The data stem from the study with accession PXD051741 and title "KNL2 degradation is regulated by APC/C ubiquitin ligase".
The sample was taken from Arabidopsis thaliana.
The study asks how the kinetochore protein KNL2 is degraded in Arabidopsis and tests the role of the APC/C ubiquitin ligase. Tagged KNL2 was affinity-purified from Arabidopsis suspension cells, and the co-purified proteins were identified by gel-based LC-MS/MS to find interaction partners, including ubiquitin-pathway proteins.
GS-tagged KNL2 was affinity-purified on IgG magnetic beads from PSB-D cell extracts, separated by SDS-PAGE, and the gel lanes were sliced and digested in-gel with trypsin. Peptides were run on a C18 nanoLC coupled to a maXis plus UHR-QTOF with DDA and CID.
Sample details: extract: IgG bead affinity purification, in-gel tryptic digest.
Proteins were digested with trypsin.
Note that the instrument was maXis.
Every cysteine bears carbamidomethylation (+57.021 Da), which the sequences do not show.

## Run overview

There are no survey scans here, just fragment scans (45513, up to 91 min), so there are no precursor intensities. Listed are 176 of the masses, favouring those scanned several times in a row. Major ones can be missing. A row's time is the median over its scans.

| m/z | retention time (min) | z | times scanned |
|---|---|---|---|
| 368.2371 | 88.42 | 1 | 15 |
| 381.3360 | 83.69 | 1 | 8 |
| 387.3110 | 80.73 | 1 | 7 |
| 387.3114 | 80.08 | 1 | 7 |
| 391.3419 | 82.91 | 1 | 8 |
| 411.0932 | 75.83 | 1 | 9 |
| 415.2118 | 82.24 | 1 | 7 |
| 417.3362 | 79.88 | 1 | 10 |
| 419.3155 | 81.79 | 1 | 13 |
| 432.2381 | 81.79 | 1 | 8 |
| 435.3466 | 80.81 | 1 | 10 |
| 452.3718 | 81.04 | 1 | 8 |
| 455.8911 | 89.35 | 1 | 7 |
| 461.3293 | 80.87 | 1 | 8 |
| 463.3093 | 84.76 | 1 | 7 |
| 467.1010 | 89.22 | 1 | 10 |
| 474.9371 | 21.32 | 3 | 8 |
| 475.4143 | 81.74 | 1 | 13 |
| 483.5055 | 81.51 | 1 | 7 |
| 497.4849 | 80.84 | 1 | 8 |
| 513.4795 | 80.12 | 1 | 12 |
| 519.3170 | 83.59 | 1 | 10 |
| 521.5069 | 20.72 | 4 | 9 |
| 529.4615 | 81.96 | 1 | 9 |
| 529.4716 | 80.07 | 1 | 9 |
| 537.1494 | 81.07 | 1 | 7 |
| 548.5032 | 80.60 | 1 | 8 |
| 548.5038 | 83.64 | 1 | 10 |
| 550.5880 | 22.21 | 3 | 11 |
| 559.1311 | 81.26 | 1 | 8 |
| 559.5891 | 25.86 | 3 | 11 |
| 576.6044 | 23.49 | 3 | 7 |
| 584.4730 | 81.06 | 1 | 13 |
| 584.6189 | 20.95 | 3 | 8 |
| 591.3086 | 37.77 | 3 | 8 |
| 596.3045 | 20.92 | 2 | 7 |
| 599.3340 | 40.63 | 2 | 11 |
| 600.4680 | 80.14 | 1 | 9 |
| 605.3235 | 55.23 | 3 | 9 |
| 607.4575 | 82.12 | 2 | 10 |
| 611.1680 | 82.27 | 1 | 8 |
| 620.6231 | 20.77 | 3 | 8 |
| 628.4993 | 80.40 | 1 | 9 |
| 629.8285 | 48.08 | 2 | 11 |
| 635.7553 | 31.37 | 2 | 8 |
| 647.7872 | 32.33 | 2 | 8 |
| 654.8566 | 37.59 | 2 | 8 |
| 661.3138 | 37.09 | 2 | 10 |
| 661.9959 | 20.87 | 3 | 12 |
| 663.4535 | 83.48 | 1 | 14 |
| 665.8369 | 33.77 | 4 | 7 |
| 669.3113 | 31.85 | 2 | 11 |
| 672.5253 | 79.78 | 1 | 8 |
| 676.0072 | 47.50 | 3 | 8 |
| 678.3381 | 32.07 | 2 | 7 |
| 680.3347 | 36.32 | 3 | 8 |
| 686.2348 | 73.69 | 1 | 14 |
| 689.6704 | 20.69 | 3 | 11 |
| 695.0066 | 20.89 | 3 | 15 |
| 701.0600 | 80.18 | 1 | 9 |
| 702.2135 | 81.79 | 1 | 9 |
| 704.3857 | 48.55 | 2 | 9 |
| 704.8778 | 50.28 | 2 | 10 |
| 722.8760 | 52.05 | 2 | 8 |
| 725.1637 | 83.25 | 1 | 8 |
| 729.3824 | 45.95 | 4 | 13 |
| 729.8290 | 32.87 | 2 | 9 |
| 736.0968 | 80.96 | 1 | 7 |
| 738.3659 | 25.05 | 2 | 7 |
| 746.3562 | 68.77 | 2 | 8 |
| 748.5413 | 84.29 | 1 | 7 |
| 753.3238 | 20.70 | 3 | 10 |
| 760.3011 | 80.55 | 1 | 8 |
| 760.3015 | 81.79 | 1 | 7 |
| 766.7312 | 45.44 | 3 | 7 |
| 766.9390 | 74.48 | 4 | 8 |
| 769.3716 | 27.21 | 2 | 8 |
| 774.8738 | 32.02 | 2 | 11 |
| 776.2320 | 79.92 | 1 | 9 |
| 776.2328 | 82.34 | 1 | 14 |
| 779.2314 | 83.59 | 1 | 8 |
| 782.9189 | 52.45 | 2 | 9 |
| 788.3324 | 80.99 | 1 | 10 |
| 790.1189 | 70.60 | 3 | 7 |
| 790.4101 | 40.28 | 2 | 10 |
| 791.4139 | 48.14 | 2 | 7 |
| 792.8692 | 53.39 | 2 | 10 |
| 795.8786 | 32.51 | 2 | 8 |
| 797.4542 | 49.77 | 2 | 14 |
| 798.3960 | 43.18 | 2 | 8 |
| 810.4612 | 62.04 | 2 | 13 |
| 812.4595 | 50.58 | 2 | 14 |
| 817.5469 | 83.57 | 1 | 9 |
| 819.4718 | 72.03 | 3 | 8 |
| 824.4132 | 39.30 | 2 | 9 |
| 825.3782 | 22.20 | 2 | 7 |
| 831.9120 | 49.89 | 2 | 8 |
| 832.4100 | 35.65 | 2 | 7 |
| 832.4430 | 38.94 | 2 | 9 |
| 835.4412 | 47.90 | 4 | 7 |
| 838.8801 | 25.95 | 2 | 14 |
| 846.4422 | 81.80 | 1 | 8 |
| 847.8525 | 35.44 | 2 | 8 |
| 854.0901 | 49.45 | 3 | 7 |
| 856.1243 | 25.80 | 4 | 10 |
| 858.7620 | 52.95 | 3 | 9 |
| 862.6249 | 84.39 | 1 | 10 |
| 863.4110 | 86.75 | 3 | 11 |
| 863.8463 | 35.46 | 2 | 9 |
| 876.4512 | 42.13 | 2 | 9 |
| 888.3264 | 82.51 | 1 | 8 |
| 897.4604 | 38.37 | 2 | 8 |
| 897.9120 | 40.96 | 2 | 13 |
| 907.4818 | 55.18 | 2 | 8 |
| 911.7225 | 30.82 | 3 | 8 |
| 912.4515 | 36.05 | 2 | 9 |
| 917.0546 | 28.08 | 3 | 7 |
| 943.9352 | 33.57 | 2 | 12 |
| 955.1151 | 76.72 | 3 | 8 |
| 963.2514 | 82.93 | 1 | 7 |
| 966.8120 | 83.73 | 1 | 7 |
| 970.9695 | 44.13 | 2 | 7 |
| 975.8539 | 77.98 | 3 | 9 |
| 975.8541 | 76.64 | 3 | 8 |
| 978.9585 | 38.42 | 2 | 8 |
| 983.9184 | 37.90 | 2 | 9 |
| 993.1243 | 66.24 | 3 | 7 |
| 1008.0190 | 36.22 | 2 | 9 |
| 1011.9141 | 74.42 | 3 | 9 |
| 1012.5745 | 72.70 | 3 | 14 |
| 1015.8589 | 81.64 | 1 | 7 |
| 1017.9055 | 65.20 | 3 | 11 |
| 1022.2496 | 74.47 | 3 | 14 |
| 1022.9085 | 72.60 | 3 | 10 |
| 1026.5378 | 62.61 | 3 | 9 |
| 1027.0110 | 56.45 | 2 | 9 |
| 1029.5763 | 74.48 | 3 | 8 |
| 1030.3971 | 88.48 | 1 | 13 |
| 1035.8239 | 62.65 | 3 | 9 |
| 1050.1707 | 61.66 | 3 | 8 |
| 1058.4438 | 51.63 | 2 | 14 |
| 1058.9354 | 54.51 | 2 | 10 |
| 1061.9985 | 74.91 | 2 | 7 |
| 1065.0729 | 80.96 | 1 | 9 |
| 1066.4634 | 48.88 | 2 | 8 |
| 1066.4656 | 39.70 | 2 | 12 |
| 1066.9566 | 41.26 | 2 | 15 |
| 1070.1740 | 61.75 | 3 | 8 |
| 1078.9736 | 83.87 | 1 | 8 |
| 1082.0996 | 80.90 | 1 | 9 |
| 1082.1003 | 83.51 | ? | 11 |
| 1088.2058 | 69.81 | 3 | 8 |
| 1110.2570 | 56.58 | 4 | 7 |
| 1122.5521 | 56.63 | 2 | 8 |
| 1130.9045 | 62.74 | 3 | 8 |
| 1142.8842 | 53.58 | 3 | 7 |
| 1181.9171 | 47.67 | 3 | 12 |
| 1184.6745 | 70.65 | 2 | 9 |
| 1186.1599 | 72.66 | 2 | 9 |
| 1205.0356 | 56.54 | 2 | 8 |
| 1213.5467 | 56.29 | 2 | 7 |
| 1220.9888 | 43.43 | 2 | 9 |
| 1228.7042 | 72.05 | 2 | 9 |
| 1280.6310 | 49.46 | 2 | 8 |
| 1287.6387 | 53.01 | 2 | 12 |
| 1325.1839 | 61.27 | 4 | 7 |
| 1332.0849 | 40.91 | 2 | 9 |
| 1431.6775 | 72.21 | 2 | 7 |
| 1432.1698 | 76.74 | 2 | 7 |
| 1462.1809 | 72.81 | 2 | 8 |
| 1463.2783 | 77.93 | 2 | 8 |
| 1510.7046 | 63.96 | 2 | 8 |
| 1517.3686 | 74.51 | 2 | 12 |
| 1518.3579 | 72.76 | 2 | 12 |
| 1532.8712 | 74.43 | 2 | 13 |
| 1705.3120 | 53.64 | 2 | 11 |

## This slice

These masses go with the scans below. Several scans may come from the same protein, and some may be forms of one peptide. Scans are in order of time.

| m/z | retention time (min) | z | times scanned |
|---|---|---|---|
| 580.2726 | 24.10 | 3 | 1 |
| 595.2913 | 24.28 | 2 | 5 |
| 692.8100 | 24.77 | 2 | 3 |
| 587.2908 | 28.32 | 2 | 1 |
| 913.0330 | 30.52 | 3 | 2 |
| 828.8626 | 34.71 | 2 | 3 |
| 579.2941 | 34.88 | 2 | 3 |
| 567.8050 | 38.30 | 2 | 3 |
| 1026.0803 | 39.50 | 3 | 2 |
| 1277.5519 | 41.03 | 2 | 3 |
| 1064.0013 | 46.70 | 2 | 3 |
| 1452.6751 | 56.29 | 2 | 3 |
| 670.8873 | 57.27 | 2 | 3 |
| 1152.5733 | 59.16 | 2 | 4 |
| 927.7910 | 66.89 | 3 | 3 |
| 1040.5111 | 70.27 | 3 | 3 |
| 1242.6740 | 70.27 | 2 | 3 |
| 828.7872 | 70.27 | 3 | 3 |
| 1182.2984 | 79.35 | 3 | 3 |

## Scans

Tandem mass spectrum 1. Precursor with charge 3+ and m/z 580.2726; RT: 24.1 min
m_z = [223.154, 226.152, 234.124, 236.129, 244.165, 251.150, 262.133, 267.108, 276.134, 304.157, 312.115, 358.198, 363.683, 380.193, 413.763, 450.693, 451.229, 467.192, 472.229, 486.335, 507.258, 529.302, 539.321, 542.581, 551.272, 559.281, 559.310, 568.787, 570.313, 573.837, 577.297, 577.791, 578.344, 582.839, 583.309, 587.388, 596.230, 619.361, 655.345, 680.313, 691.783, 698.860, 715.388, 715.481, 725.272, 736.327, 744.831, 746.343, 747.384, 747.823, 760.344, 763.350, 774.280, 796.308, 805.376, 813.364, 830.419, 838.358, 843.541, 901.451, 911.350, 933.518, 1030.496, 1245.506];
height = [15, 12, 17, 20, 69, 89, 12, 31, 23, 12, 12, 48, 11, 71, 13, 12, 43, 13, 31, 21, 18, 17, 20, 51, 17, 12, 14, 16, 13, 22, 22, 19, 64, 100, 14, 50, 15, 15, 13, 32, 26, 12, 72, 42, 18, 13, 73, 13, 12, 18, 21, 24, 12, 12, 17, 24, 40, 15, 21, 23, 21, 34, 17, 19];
Labelled peaks:
244.165  y2 +PK
715.388  y5 +WRE
358.198  y5(2+)
830.419  y6 +D
901.451  y7 +A
1030.496  y8 +E
680.313  y11(2+) +AEE
744.831  y12(2+) +E
813.364  y13(2+) +H
542.581  y13(3+)
251.150  b2 +IH
380.193  b3 +E
451.229  b4 +A
838.358  b7 +EEE
736.327  y12-NH3(2+)
223.154  a2
467.192  int(HEAE)
472.229  int(WRE)
Possible sequences:
1. IHEAEEEADWREPK [secure]

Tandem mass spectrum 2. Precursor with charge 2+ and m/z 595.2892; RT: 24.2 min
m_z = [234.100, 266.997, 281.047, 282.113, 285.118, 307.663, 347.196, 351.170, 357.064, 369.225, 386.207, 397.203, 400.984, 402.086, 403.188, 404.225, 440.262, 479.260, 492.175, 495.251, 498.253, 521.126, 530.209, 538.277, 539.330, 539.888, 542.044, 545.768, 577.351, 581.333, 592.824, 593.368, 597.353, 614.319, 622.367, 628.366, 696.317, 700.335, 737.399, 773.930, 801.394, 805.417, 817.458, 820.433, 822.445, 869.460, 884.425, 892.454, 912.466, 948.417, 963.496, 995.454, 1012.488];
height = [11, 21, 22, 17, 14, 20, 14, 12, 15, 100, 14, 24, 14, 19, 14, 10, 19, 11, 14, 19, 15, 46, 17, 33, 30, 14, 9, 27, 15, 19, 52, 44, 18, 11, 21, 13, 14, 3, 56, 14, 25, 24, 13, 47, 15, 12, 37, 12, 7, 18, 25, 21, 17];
Labelled peaks:
369.225  y3 +PPR
440.262  y4 +A
539.330  y5 +V
801.394  y7 +DM[Oxidation]
622.367  y6-CH4SO
737.399  y7-CH4SO
884.425  y8-CH4SO
1012.488  y9-CH4SO
Possible sequences:
1. LQM[Oxidation]DM[Oxidation]VAPPR [secure]

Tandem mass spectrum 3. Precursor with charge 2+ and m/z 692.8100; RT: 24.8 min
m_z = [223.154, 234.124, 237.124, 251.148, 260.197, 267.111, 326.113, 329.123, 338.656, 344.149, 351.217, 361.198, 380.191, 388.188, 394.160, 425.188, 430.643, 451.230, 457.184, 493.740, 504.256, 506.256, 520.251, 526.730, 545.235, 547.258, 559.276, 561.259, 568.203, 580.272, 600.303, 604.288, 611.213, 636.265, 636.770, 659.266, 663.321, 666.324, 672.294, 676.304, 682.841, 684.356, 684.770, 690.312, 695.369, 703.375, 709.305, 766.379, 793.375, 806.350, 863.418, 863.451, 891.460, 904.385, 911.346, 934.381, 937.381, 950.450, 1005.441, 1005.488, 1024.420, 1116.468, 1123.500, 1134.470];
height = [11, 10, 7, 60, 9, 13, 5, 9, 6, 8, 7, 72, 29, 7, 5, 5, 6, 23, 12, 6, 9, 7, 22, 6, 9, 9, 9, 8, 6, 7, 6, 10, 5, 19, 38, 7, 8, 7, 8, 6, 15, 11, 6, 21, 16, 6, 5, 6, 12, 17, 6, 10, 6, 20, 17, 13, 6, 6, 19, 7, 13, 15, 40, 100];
Against scan 1, this peptide measures about 354.19 Da lighter. Recurring here: scan 1's b2, b3 and b4. Moved by the same mass, divided by the ion's charge: scan 1's y5 to 361.198 (y2 here), y7 to 547.258 (y4 here), y8 to 676.304 (y5 here), y13(2+) to 636.265 (y10(2+) here).
Labelled peaks:
361.198  y2 +WR
547.258  y4 +AD
676.304  y5 +E
338.656  y5(2+)
934.381  y7 +EE
1005.441  y8 +A
1134.470  y9 +E
636.265  y10(2+) +H
251.148  b2 +IH
380.191  b3 +E
451.230  b4 +A
580.272  b5 +E
709.305  b6 +E
1024.420  b9 +EAD
659.266  y5-NH3
1116.468  y9-H2O
223.154  a2
267.111  int(HE)
Possible sequences:
1. IHEAEEEADWR [secure]

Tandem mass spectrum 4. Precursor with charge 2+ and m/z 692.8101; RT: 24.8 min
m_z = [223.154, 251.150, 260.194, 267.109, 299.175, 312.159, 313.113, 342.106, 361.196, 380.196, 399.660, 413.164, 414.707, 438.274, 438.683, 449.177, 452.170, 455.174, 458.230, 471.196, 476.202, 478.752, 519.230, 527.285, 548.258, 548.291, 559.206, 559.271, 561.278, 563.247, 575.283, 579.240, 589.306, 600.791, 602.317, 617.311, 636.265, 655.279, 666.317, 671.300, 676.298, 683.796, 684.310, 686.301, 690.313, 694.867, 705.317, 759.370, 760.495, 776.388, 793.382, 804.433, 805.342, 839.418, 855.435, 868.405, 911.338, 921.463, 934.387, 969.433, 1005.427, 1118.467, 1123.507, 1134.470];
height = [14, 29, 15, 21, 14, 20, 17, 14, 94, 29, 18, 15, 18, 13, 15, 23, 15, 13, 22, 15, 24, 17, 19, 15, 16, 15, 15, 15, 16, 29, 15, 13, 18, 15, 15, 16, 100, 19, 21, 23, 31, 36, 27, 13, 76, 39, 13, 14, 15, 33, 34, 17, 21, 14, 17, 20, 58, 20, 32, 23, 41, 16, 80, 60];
The same precursor as scan 3 and at about the same time. The peaks in common include scan 3's b2, b3, y2, y5, y7, y8, y9 and y10(2+).
Labelled peaks:
361.196  y2 +WR
676.298  y5 +EAD
805.342  y6 +E
934.387  y7 +E
1005.427  y8 +A
1134.470  y9 +E
636.265  y10(2+) +H
251.150  b2 +IH
380.196  b3 +E
223.154  a2
683.796  prec-H2O(2+)
684.310  prec-NH3(2+)
Possible sequences:
1. IHEAEEEADWR [secure]

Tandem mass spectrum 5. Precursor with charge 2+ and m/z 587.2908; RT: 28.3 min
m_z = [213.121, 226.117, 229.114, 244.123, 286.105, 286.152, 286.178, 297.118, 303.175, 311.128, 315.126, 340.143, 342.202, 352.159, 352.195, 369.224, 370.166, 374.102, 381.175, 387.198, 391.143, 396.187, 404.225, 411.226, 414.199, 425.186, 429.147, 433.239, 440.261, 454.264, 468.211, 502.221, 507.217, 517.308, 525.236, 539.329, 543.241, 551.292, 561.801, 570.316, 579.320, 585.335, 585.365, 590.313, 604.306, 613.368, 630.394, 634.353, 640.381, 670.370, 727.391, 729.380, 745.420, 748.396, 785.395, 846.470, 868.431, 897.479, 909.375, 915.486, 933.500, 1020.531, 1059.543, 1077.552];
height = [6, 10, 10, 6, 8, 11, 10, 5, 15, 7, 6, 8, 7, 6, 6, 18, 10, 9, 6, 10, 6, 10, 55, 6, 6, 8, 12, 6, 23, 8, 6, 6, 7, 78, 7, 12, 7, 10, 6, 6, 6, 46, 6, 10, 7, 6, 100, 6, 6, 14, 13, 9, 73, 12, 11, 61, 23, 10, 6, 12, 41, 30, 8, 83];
Relative to scan 2, the neutral mass is about 16.00 Da lighter. The peaks in common include that scan's y3, y4 and y5. Moved by the same mass: scan 2's y7 to 785.395.
Labelled peaks:
369.224  y3 +PPR
440.261  y4 +A
539.329  y5 +V
670.370  y6 +M
785.395  y7 +D
352.195  y3-NH3
868.431  y8-CH4SO
Possible sequences:
1. LQM[Oxidation]DMVAPPR [probable]

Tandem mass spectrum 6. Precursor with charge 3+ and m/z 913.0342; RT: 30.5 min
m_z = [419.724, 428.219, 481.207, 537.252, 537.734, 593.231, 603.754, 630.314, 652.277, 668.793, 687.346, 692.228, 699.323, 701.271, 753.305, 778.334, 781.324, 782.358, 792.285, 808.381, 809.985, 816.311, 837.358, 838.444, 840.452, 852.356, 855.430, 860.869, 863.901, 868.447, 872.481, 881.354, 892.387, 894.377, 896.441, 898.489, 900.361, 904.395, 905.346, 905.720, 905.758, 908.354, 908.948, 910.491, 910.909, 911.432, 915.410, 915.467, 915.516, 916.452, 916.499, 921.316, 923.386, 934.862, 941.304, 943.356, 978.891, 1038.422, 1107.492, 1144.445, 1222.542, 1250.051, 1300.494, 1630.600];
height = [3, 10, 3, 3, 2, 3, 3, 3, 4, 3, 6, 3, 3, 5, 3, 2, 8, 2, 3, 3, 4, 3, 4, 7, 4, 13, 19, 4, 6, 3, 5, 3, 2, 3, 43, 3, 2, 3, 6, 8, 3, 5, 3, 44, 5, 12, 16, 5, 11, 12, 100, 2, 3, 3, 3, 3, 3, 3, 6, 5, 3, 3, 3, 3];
Labelled peaks:
537.252  y5
652.277  y6 +D
781.324  y7 +E
852.356  y8 +A
923.386  y9 +A
1038.422  y10 +D
593.231  y11(2+) +M[Oxidation]
1300.494  y12 +D
701.271  y13(2+) +T
1630.600  y15 +ND
778.334  b7
1107.492  b10 +TEV
668.793  b12(2+) +ND
978.891  b18(2+)
1144.445  b21(2+) +EDS
934.862  b17-NH3(2+)
Possible sequences:
1. EEHPDGLTEVNDTDM[Oxidation]DAAEDSSDTK [secure]

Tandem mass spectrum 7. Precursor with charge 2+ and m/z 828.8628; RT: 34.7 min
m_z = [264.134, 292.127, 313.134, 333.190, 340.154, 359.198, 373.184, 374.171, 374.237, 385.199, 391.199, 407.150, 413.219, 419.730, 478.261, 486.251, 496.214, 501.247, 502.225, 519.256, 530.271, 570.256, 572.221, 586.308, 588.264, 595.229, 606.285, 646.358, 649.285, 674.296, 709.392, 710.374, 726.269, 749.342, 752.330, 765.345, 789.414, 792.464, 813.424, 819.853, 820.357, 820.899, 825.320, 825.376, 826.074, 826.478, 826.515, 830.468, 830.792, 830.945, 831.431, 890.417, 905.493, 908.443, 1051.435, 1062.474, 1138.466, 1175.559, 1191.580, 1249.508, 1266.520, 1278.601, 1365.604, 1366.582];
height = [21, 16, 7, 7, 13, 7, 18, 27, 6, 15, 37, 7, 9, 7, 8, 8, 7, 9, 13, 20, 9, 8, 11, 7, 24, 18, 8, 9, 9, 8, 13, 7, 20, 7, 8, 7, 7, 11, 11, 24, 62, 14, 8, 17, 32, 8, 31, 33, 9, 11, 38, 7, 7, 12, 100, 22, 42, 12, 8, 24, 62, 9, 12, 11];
Labelled peaks:
595.229  y4
726.269  y5 +M
1051.435  y8 +PEV
1138.466  y9 +S
1266.520  y10 +Q
1365.604  y11 +V
292.127  b2 +QY
391.199  b3 +V
519.256  b4 +Q
606.285  b5 +S
1062.474  b9
1249.508  y10-NH3
674.296  y11-H2O(2+)
373.184  b3-H2O
374.171  b3-NH3
501.247  b4-H2O
502.225  b4-NH3
588.264  b5-H2O
264.134  a2
819.853  prec-H2O(2+)
820.357  prec-NH3(2+)
Possible sequences:
1. QYVQSPEVMEMCR [secure]

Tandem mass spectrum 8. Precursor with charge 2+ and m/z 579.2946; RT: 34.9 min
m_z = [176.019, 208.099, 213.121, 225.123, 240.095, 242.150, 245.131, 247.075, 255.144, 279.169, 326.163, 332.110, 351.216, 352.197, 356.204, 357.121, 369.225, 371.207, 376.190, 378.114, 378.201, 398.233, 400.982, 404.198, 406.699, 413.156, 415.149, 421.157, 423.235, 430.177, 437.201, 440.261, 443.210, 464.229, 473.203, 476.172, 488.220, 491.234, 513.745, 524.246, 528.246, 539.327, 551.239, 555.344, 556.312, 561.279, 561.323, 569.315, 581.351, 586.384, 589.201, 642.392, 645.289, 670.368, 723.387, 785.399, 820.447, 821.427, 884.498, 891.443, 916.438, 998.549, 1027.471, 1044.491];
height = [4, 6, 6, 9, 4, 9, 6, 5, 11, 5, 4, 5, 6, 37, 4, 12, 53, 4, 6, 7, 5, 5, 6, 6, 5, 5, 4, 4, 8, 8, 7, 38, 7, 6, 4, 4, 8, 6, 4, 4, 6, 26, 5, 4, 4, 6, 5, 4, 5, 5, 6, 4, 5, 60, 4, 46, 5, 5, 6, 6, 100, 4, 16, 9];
Relative to scan 5, this peptide measures about 15.99 Da lighter. Shared peaks include scan 5's y3, y4, y5, y6 and y7.
Labelled peaks:
369.225  y3 +PPR
440.261  y4 +A
539.327  y5 +V
670.368  y6 +M
785.399  y7 +D
916.438  y8 +M
1044.491  y9 +Q
242.150  b2 +LQ
488.220  b4 +MD
255.144  y2-NH3
351.216  y3-H2O
352.197  y3-NH3
423.235  y4-NH3
1027.471  y9-NH3
513.745  y9-H2O(2+)
225.123  b2-NH3
247.075  int(MD)
378.114  int(MDM)
Possible sequences:
1. LQMDMVAPPR [secure]

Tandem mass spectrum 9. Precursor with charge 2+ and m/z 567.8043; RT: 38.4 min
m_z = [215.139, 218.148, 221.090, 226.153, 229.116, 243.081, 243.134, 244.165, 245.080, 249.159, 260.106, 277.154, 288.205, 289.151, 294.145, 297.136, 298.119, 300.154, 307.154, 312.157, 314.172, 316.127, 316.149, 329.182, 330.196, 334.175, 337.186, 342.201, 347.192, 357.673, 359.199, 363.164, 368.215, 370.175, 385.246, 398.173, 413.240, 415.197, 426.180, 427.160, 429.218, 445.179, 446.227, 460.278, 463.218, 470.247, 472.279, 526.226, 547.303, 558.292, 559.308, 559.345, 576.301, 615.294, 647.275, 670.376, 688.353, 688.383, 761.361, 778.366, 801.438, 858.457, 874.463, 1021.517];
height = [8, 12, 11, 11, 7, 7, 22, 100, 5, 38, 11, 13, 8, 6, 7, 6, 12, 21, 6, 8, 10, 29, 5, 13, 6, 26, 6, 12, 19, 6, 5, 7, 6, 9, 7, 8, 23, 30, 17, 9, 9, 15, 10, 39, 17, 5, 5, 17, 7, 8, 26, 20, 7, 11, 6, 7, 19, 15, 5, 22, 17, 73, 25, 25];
Labelled peaks:
244.165  y2 +PK
359.199  y3 +D
446.227  y4 +S
559.308  y5 +L
688.353  y6 +E
801.438  y7 +L
858.457  y8 +G
1021.517  y9 +Y
277.154  b2 +IY
334.175  b3 +G
576.301  b5 +LE
226.153  y2-H2O
558.292  b5-H2O
249.159  a2
300.154  int(GLE)
316.149  int(LSD)
413.240  int(GLEL)
463.218  int(YGLE)
Possible sequences:
1. IYGLELSDPK [secure]
Further peaks fit a co-eluting peptide: MQWEVLEAK, 2+, precursor 567.29. Ions: y2 218.148, b2 260.106, y3 347.192, y4 460.278, y5 559.345, y6 688.383, y7 874.463

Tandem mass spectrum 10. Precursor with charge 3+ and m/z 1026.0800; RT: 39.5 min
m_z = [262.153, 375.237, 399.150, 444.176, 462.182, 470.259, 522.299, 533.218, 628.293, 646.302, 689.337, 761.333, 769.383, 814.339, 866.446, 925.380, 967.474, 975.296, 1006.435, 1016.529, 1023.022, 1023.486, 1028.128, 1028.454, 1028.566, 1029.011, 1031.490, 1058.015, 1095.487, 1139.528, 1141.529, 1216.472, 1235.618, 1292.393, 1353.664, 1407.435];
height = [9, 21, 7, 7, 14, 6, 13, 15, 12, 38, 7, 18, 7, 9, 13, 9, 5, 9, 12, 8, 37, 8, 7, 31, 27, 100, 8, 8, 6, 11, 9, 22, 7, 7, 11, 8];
Labelled peaks:
262.153  y2 +SR
375.237  y3 +L
522.299  y4 +F
866.446  y7 +TNE
967.474  y8 +T
1139.528  y10 +DG
814.339  y14(2+)
462.182  b5
533.218  b6 +A
646.302  b7 +I
761.333  b8 +D
444.176  b5-H2O
628.293  b7-H2O
Possible sequences:
1. SESSAAIDDSNDQEEDDEDGTTNEFLSR [probable]

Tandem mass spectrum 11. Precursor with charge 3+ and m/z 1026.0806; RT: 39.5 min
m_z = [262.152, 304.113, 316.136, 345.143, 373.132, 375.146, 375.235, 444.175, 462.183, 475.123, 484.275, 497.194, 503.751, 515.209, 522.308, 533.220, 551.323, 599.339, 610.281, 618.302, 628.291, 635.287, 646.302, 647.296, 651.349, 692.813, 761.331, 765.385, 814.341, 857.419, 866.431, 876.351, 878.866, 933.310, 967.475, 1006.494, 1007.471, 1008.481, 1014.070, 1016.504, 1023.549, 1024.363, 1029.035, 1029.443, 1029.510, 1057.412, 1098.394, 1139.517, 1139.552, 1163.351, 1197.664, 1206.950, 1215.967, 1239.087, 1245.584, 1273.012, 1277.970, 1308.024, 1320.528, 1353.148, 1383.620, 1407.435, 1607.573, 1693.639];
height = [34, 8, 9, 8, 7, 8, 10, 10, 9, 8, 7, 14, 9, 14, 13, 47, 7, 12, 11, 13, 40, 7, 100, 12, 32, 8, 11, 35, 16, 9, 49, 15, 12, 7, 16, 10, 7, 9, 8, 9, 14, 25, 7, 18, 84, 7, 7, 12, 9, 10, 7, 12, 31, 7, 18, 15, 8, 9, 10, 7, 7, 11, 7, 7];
The same precursor as scan 10 and at about the same time. Recurring here: scan 10's b8, y2, y3, y4, y7, y8, y10 and y14(2+).
Labelled peaks:
262.152  y2 +SR
375.235  y3 +L
522.308  y4 +F
651.349  y5 +E
765.385  y6 +N
866.431  y7 +T
967.475  y8 +T
1139.517  y10 +DG
1383.620  y12 +DE
814.341  y14(2+) +ED
878.866  y15(2+) +E
1057.412  y18(2+) +NDQ
1215.967  y21(2+) +DDS
1308.024  y23(2+) +AI
304.113  b3 +SES
462.183  b5 +SA
533.220  b6 +A
646.302  b7 +I
761.331  b8 +D
876.351  b9 +D
1320.528  b13
1693.639  b16 +EED
1006.494  y9-H2O
1007.471  y9-NH3
503.751  y9-H2O(2+)
1206.950  y21-H2O(2+)
373.132  b4-H2O
444.175  b5-H2O
515.209  b6-H2O
628.291  b7-H2O
345.143  int(TNE)
Possible sequences:
1. SESSAAIDDSNDQEEDDEDGTTNEFLSR [secure]

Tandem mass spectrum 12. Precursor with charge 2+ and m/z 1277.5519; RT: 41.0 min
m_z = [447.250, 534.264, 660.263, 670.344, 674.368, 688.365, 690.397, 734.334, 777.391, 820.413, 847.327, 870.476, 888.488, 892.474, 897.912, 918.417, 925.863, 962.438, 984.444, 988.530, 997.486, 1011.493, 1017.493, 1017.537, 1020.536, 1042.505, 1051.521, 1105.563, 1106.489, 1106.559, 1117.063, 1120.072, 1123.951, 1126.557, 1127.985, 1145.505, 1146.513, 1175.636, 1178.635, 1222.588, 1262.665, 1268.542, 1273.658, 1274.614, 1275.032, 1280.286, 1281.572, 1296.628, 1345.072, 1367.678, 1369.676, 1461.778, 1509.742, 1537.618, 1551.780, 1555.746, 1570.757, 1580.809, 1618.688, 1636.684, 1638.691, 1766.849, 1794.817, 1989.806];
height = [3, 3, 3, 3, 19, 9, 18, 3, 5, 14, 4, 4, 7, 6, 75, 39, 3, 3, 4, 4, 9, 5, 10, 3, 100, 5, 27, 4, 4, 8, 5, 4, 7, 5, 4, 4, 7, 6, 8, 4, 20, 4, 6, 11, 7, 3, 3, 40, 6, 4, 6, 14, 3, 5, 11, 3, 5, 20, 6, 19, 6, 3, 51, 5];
Labelled peaks:
734.334  y6
918.417  y8 +PS
1017.493  y9 +V
847.327  b8
1537.618  b14
1636.684  b15 +V
1618.688  b15-H2O
1268.542  prec-H2O(2+)
Possible sequences:
1. ESETVDGEVEEEGFVPSDEVESR [uncertain]

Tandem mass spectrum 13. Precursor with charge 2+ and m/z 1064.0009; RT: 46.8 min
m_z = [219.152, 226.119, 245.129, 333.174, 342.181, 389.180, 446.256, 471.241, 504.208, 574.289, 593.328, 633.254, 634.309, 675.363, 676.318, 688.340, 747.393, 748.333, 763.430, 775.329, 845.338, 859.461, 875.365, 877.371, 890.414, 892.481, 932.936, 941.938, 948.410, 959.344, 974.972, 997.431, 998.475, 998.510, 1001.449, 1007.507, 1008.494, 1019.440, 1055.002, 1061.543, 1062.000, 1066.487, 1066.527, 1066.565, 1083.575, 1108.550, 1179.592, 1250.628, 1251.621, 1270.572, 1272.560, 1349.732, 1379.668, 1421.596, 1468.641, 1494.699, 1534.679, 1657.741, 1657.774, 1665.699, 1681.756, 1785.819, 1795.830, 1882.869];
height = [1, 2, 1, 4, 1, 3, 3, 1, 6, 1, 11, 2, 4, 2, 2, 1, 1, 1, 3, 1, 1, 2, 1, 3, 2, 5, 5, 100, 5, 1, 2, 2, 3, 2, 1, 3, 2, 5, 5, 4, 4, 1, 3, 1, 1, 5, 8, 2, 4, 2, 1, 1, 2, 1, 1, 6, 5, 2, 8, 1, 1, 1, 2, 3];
Labelled peaks:
333.174  y3 +DAK
446.256  y4 +L
593.328  y5 +F
763.430  y7 +GI
892.481  y8 +E
1007.507  y9 +D
1108.550  y10 +T
1179.592  y11 +A
1250.628  y12 +A
1379.668  y13 +E
1494.699  y14 +D
1657.774  y15 +Y
1785.819  y16 +Q
1882.869  y17 +P
941.938  y17(2+)
998.475  y18(2+) +L
245.129  b2 +ML
342.181  b3 +P
748.333  b6 +QYD
877.371  b7 +E
948.410  b8 +A
1019.440  b9 +A
1421.596  b13
1534.679  b14 +I
1681.756  b15 +F
932.936  y17-H2O(2+)
1001.449  b9-H2O
1055.002  prec-H2O(2+)
226.119  int(PQ)
389.180  int(PQY)
504.208  int(PQYD)
633.254  int(PQYDE)
Possible sequences:
1. MLPQYDEAATDEGIFLDAK [secure]

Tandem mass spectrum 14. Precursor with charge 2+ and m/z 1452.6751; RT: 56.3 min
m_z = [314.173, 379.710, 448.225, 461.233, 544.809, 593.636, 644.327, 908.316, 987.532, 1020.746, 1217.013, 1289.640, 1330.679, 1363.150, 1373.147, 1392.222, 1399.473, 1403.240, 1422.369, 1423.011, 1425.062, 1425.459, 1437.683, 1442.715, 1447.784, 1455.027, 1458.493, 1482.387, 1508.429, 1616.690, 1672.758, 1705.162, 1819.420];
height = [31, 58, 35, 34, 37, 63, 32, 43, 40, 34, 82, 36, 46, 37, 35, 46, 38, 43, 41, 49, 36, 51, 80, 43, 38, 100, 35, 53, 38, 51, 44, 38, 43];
Labelled peaks:
461.233  y4
1289.640  y11
644.327  b6
Possible sequences:
1. DQSVLTDGDVNNEIDMLENVEIGEQK [uncertain]

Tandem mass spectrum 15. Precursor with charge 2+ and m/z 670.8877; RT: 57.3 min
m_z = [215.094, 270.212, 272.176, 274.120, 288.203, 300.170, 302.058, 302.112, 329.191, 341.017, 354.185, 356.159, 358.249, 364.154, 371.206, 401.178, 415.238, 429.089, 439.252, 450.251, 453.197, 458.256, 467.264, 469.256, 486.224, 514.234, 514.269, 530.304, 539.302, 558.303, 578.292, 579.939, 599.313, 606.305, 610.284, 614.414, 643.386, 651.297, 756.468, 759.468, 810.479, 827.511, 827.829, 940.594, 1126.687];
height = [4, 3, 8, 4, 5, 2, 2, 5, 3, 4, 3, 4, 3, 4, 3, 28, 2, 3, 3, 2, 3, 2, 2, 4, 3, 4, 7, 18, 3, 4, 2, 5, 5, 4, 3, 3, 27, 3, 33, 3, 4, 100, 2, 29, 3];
Labelled peaks:
288.203  y2 +LR
530.304  y4 +NQ
643.386  y5 +I
756.468  y6 +L
827.511  y7 +A
940.594  y8 +I
1126.687  y9 +W
401.178  b3 +VDW
514.269  b4 +I
810.479  y7-NH3
272.176  int(WI-CO)
274.120  int(DW-CO)
300.170  int(WI)
302.112  int(DW)
371.206  int(WIA)
Possible sequences:
1. VDWIALINQLR [secure]

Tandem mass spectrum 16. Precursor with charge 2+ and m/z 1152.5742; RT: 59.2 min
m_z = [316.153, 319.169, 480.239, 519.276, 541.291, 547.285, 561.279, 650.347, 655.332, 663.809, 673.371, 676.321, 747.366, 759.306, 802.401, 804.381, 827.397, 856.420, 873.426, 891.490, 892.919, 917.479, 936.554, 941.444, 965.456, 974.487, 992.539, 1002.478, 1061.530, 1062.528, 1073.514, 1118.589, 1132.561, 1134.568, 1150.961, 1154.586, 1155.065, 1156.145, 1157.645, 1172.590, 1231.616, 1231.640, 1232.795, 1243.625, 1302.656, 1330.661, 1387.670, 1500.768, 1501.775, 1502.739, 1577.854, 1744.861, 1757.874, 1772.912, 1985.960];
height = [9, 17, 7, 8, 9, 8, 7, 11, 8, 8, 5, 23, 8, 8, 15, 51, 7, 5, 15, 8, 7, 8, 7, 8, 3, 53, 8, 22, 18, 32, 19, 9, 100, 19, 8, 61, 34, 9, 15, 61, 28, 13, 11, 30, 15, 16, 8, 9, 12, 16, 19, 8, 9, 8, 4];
Labelled peaks:
319.169  y3 +GSR
547.285  y5 +DL
676.321  y6 +E
747.366  y7 +A
804.381  y8 +G
917.479  y9 +L
974.487  y10 +G
1061.530  y11 +S
1132.561  y12 +A
1231.616  y13 +V
1302.656  y14 +A
1502.739  y16 +AE
1744.861  y18 +LE
673.371  b6
802.401  b7 +E
873.426  b8 +A
1002.478  b9 +E
1073.514  b10 +A
1172.590  b11 +V
1243.625  b12 +A
1330.661  b13 +S
1387.670  b14 +G
1500.768  b15 +L
1757.874  b18 +GAE
1985.960  b20 +DL
1154.586  b11-H2O
1501.775  b15 13C
Possible sequences:
1. LDLSMLEAEAVASGLGAEDLGSR [secure]

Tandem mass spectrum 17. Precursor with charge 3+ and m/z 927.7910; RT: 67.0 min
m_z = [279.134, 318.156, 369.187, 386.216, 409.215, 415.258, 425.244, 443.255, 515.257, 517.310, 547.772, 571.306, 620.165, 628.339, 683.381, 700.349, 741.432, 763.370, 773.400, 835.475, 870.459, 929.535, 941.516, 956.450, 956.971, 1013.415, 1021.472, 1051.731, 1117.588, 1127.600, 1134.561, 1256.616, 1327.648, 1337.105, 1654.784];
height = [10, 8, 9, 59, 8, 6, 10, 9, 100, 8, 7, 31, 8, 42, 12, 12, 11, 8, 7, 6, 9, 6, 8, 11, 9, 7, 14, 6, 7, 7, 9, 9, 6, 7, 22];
Labelled peaks:
386.216  y3 +PNR
515.257  y4 +E
628.339  y5 +L
741.432  y6 +L
870.459  y7 +E
941.516  y8 +A
1127.600  y9 +W
1256.616  y10 +E
1327.648  y11 +A
443.255  b4
571.306  b5 +Q
700.349  b6 +E
1654.784  b16
369.187  y3-NH3
425.244  b4-H2O
415.258  a4
Possible sequences:
1. LESLQEGDDPSGLLAEWAELLEPNR [secure]

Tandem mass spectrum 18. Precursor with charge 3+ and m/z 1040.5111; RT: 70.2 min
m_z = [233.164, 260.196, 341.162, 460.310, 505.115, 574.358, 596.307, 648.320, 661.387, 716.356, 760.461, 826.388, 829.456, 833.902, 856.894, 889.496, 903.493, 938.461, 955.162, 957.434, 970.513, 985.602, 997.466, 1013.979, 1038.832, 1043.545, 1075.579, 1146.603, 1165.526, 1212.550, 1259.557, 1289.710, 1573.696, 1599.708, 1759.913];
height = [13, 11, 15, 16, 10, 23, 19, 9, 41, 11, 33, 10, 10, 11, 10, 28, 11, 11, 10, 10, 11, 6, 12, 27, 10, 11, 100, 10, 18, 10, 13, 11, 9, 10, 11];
Labelled peaks:
260.196  y2 +LK
460.310  y4 +TV
574.358  y5 +N
661.387  y6 +S
760.461  y7 +V
889.496  y8 +E
1075.579  y9 +W
1289.710  y11 +TI
596.307  b7
1573.696  b16
1212.550  b13-H2O
Possible sequences:
1. VGSAPPSPSSEFSDDLWATIWEVSNTVLK [probable]

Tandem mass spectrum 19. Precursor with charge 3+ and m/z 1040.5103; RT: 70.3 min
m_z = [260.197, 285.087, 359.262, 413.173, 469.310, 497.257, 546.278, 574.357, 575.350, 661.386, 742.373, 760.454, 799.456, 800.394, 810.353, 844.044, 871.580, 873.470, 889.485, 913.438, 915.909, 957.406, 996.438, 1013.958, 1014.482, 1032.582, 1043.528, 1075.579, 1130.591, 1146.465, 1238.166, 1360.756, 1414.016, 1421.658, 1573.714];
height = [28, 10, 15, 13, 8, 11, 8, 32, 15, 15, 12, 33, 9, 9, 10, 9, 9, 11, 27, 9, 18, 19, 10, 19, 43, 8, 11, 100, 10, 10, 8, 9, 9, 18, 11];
Same precursor as scan 18 and at about the same time. The peaks in common include that scan's b16, y2, y5, y6, y7, y8 and y9.
Labelled peaks:
260.197  y2 +LK
359.262  y3 +V
574.357  y5 +NT
661.386  y6 +S
760.454  y7 +V
889.485  y8 +E
1075.579  y9 +W
1360.756  y12 +ATI
1573.714  b16
Possible sequences:
1. VGSAPPSPSSEFSDDLWATIWEVSNTVLK [probable]

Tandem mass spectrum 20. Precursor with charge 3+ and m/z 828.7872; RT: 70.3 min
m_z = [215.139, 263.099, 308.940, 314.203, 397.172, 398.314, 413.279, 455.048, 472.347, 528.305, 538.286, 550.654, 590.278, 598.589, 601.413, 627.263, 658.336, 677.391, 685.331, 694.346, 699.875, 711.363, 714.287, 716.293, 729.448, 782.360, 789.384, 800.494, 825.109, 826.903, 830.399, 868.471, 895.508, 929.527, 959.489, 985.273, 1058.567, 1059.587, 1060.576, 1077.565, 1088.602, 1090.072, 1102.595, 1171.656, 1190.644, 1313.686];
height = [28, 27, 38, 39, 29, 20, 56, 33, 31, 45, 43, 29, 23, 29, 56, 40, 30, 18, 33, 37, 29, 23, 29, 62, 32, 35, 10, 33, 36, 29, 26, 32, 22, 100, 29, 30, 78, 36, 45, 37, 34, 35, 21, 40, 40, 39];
Labelled peaks:
472.347  y4
729.448  y6 +EQ
800.494  y7 +A
929.527  y8 +E
1058.567  y9 +E
1171.656  y10 +I
314.203  b3 +TVL
413.279  b4 +V
528.305  b5 +D
1313.686  b12
1077.565  y19-NH3(2+)
Possible sequences:
1. TVLVDWMANLGLIEEAEQLLVK [probable]

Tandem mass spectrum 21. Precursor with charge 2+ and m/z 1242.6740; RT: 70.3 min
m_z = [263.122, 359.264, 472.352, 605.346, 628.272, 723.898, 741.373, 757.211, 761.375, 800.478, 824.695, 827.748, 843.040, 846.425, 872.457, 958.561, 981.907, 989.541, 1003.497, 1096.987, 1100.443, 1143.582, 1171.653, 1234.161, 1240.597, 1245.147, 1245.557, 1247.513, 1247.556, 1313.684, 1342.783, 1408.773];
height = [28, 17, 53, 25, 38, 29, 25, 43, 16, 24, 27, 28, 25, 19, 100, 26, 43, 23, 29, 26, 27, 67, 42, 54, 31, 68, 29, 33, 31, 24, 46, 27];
The same neutral mass as scan 20, at another charge and at about the same time. Shared peaks include that scan's b12, y4, y7 and y10.
Labelled peaks:
359.264  y3 +LVK
472.352  y4 +L
800.478  y7 +AEQ
1171.653  y10 +IEE
1143.582  b10
1313.684  b12 +GL
1234.161  prec-NH3(2+)
Possible sequences:
1. TVLVDWMANLGLIEEAEQLLVK [uncertain]

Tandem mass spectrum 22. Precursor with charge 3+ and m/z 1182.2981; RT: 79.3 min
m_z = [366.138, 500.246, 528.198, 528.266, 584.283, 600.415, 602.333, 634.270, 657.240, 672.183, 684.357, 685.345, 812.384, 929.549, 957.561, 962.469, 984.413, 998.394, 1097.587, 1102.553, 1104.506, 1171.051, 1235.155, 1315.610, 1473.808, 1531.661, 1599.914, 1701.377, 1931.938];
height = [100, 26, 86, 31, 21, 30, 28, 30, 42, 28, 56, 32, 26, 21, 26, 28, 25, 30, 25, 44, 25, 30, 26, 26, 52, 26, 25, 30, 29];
Labelled peaks:
600.415  y5
528.266  b5
684.357  b7 +GV
1473.808  b14
Possible sequences:
1. DGIEIGVITYTVLVDWMANLGLIEEAEQLLVK [uncertain]

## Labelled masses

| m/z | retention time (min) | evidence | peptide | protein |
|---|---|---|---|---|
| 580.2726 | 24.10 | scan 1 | IHEAEEEADWREPK | PROP1-like PPR domain-containing protein (A0A654ECT9) |
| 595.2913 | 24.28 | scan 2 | LQM[Oxidation]DM[Oxidation]VAPPR | PROP1-like PPR domain-containing protein (A0A654ECT9) |
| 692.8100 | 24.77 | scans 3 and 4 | IHEAEEEADWR | PROP1-like PPR domain-containing protein (A0A654ECT9) |
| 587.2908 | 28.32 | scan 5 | LQM[Oxidation]DMVAPPR | PROP1-like PPR domain-containing protein (A0A654ECT9) |
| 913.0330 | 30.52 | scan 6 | EEHPDGLTEVNDTDM[Oxidation]DAAEDSSDTK | DOT2 |
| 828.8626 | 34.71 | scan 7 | QYVQSPEVMEMCR | PROP1-like PPR domain-containing protein (A0A654ECT9) |
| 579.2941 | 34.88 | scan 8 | LQMDMVAPPR | PROP1-like PPR domain-containing protein (A0A654ECT9) |
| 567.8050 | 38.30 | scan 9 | IYGLELSDPK | PROP1-like PPR domain-containing protein (A0A654ECT9) |
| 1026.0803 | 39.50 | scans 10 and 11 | SESSAAIDDSNDQEEDDEDGTTNEFLSR | PROP1-like PPR domain-containing protein (A0A654ECT9) |
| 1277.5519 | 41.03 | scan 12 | ESETVDGEVEEEGFVPSDEVESR (uncertain) | PROP1-like PPR domain-containing protein (A0A654ECT9), if the peptide is right |
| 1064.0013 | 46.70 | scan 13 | MLPQYDEAATDEGIFLDAK | DOT2 |
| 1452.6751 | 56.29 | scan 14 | DQSVLTDGDVNNEIDMLENVEIGEQK (uncertain) | DOT2, if the peptide is right |
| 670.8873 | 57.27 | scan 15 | VDWIALINQLR | PROP1-like PPR domain-containing protein (A0A654ECT9) |
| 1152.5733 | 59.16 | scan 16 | LDLSMLEAEAVASGLGAEDLGSR | DOT2 |
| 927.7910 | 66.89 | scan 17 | LESLQEGDDPSGLLAEWAELLEPNR | PROP1-like PPR domain-containing protein (A0A654ECT9) |
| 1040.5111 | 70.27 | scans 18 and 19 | VGSAPPSPSSEFSDDLWATIWEVSNTVLK | PROP1-like PPR domain-containing protein (A0A654ECT9) |
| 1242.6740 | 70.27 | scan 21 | TVLVDWMANLGLIEEAEQLLVK (uncertain) | PROP1-like PPR domain-containing protein (A0A654ECT9), if the peptide is right |
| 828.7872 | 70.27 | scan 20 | TVLVDWMANLGLIEEAEQLLVK | PROP1-like PPR domain-containing protein (A0A654ECT9) |
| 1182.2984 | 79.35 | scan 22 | DGIEIGVITYTVLVDWMANLGLIEEAEQLLVK (uncertain) | PROP1-like PPR domain-containing protein (A0A654ECT9), if the peptide is right |

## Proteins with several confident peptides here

- Scans 1, 2, 3, 4, 5, 7, 8, 9, 10, 11, 15, 17, 18, 19 and 20: 10 peptides of PROP1-like PPR domain-containing protein (At1g19520, A0A654ECT9). These scans cover residues 76-103, 147-175, 188-200, 282-291, 299-312, 325-360, 599-620 and 702-711 of its 725 residues. Scans 12, 21 and 22 may belong here too.
- Scans 6, 13 and 16: 3 peptides of SART-1 family protein DOT2 (DOT2, Q9LFE0). These scans cover residues 326-344, 407-429 and 586-610 of its 820 residues. Scan 14 may belong here too.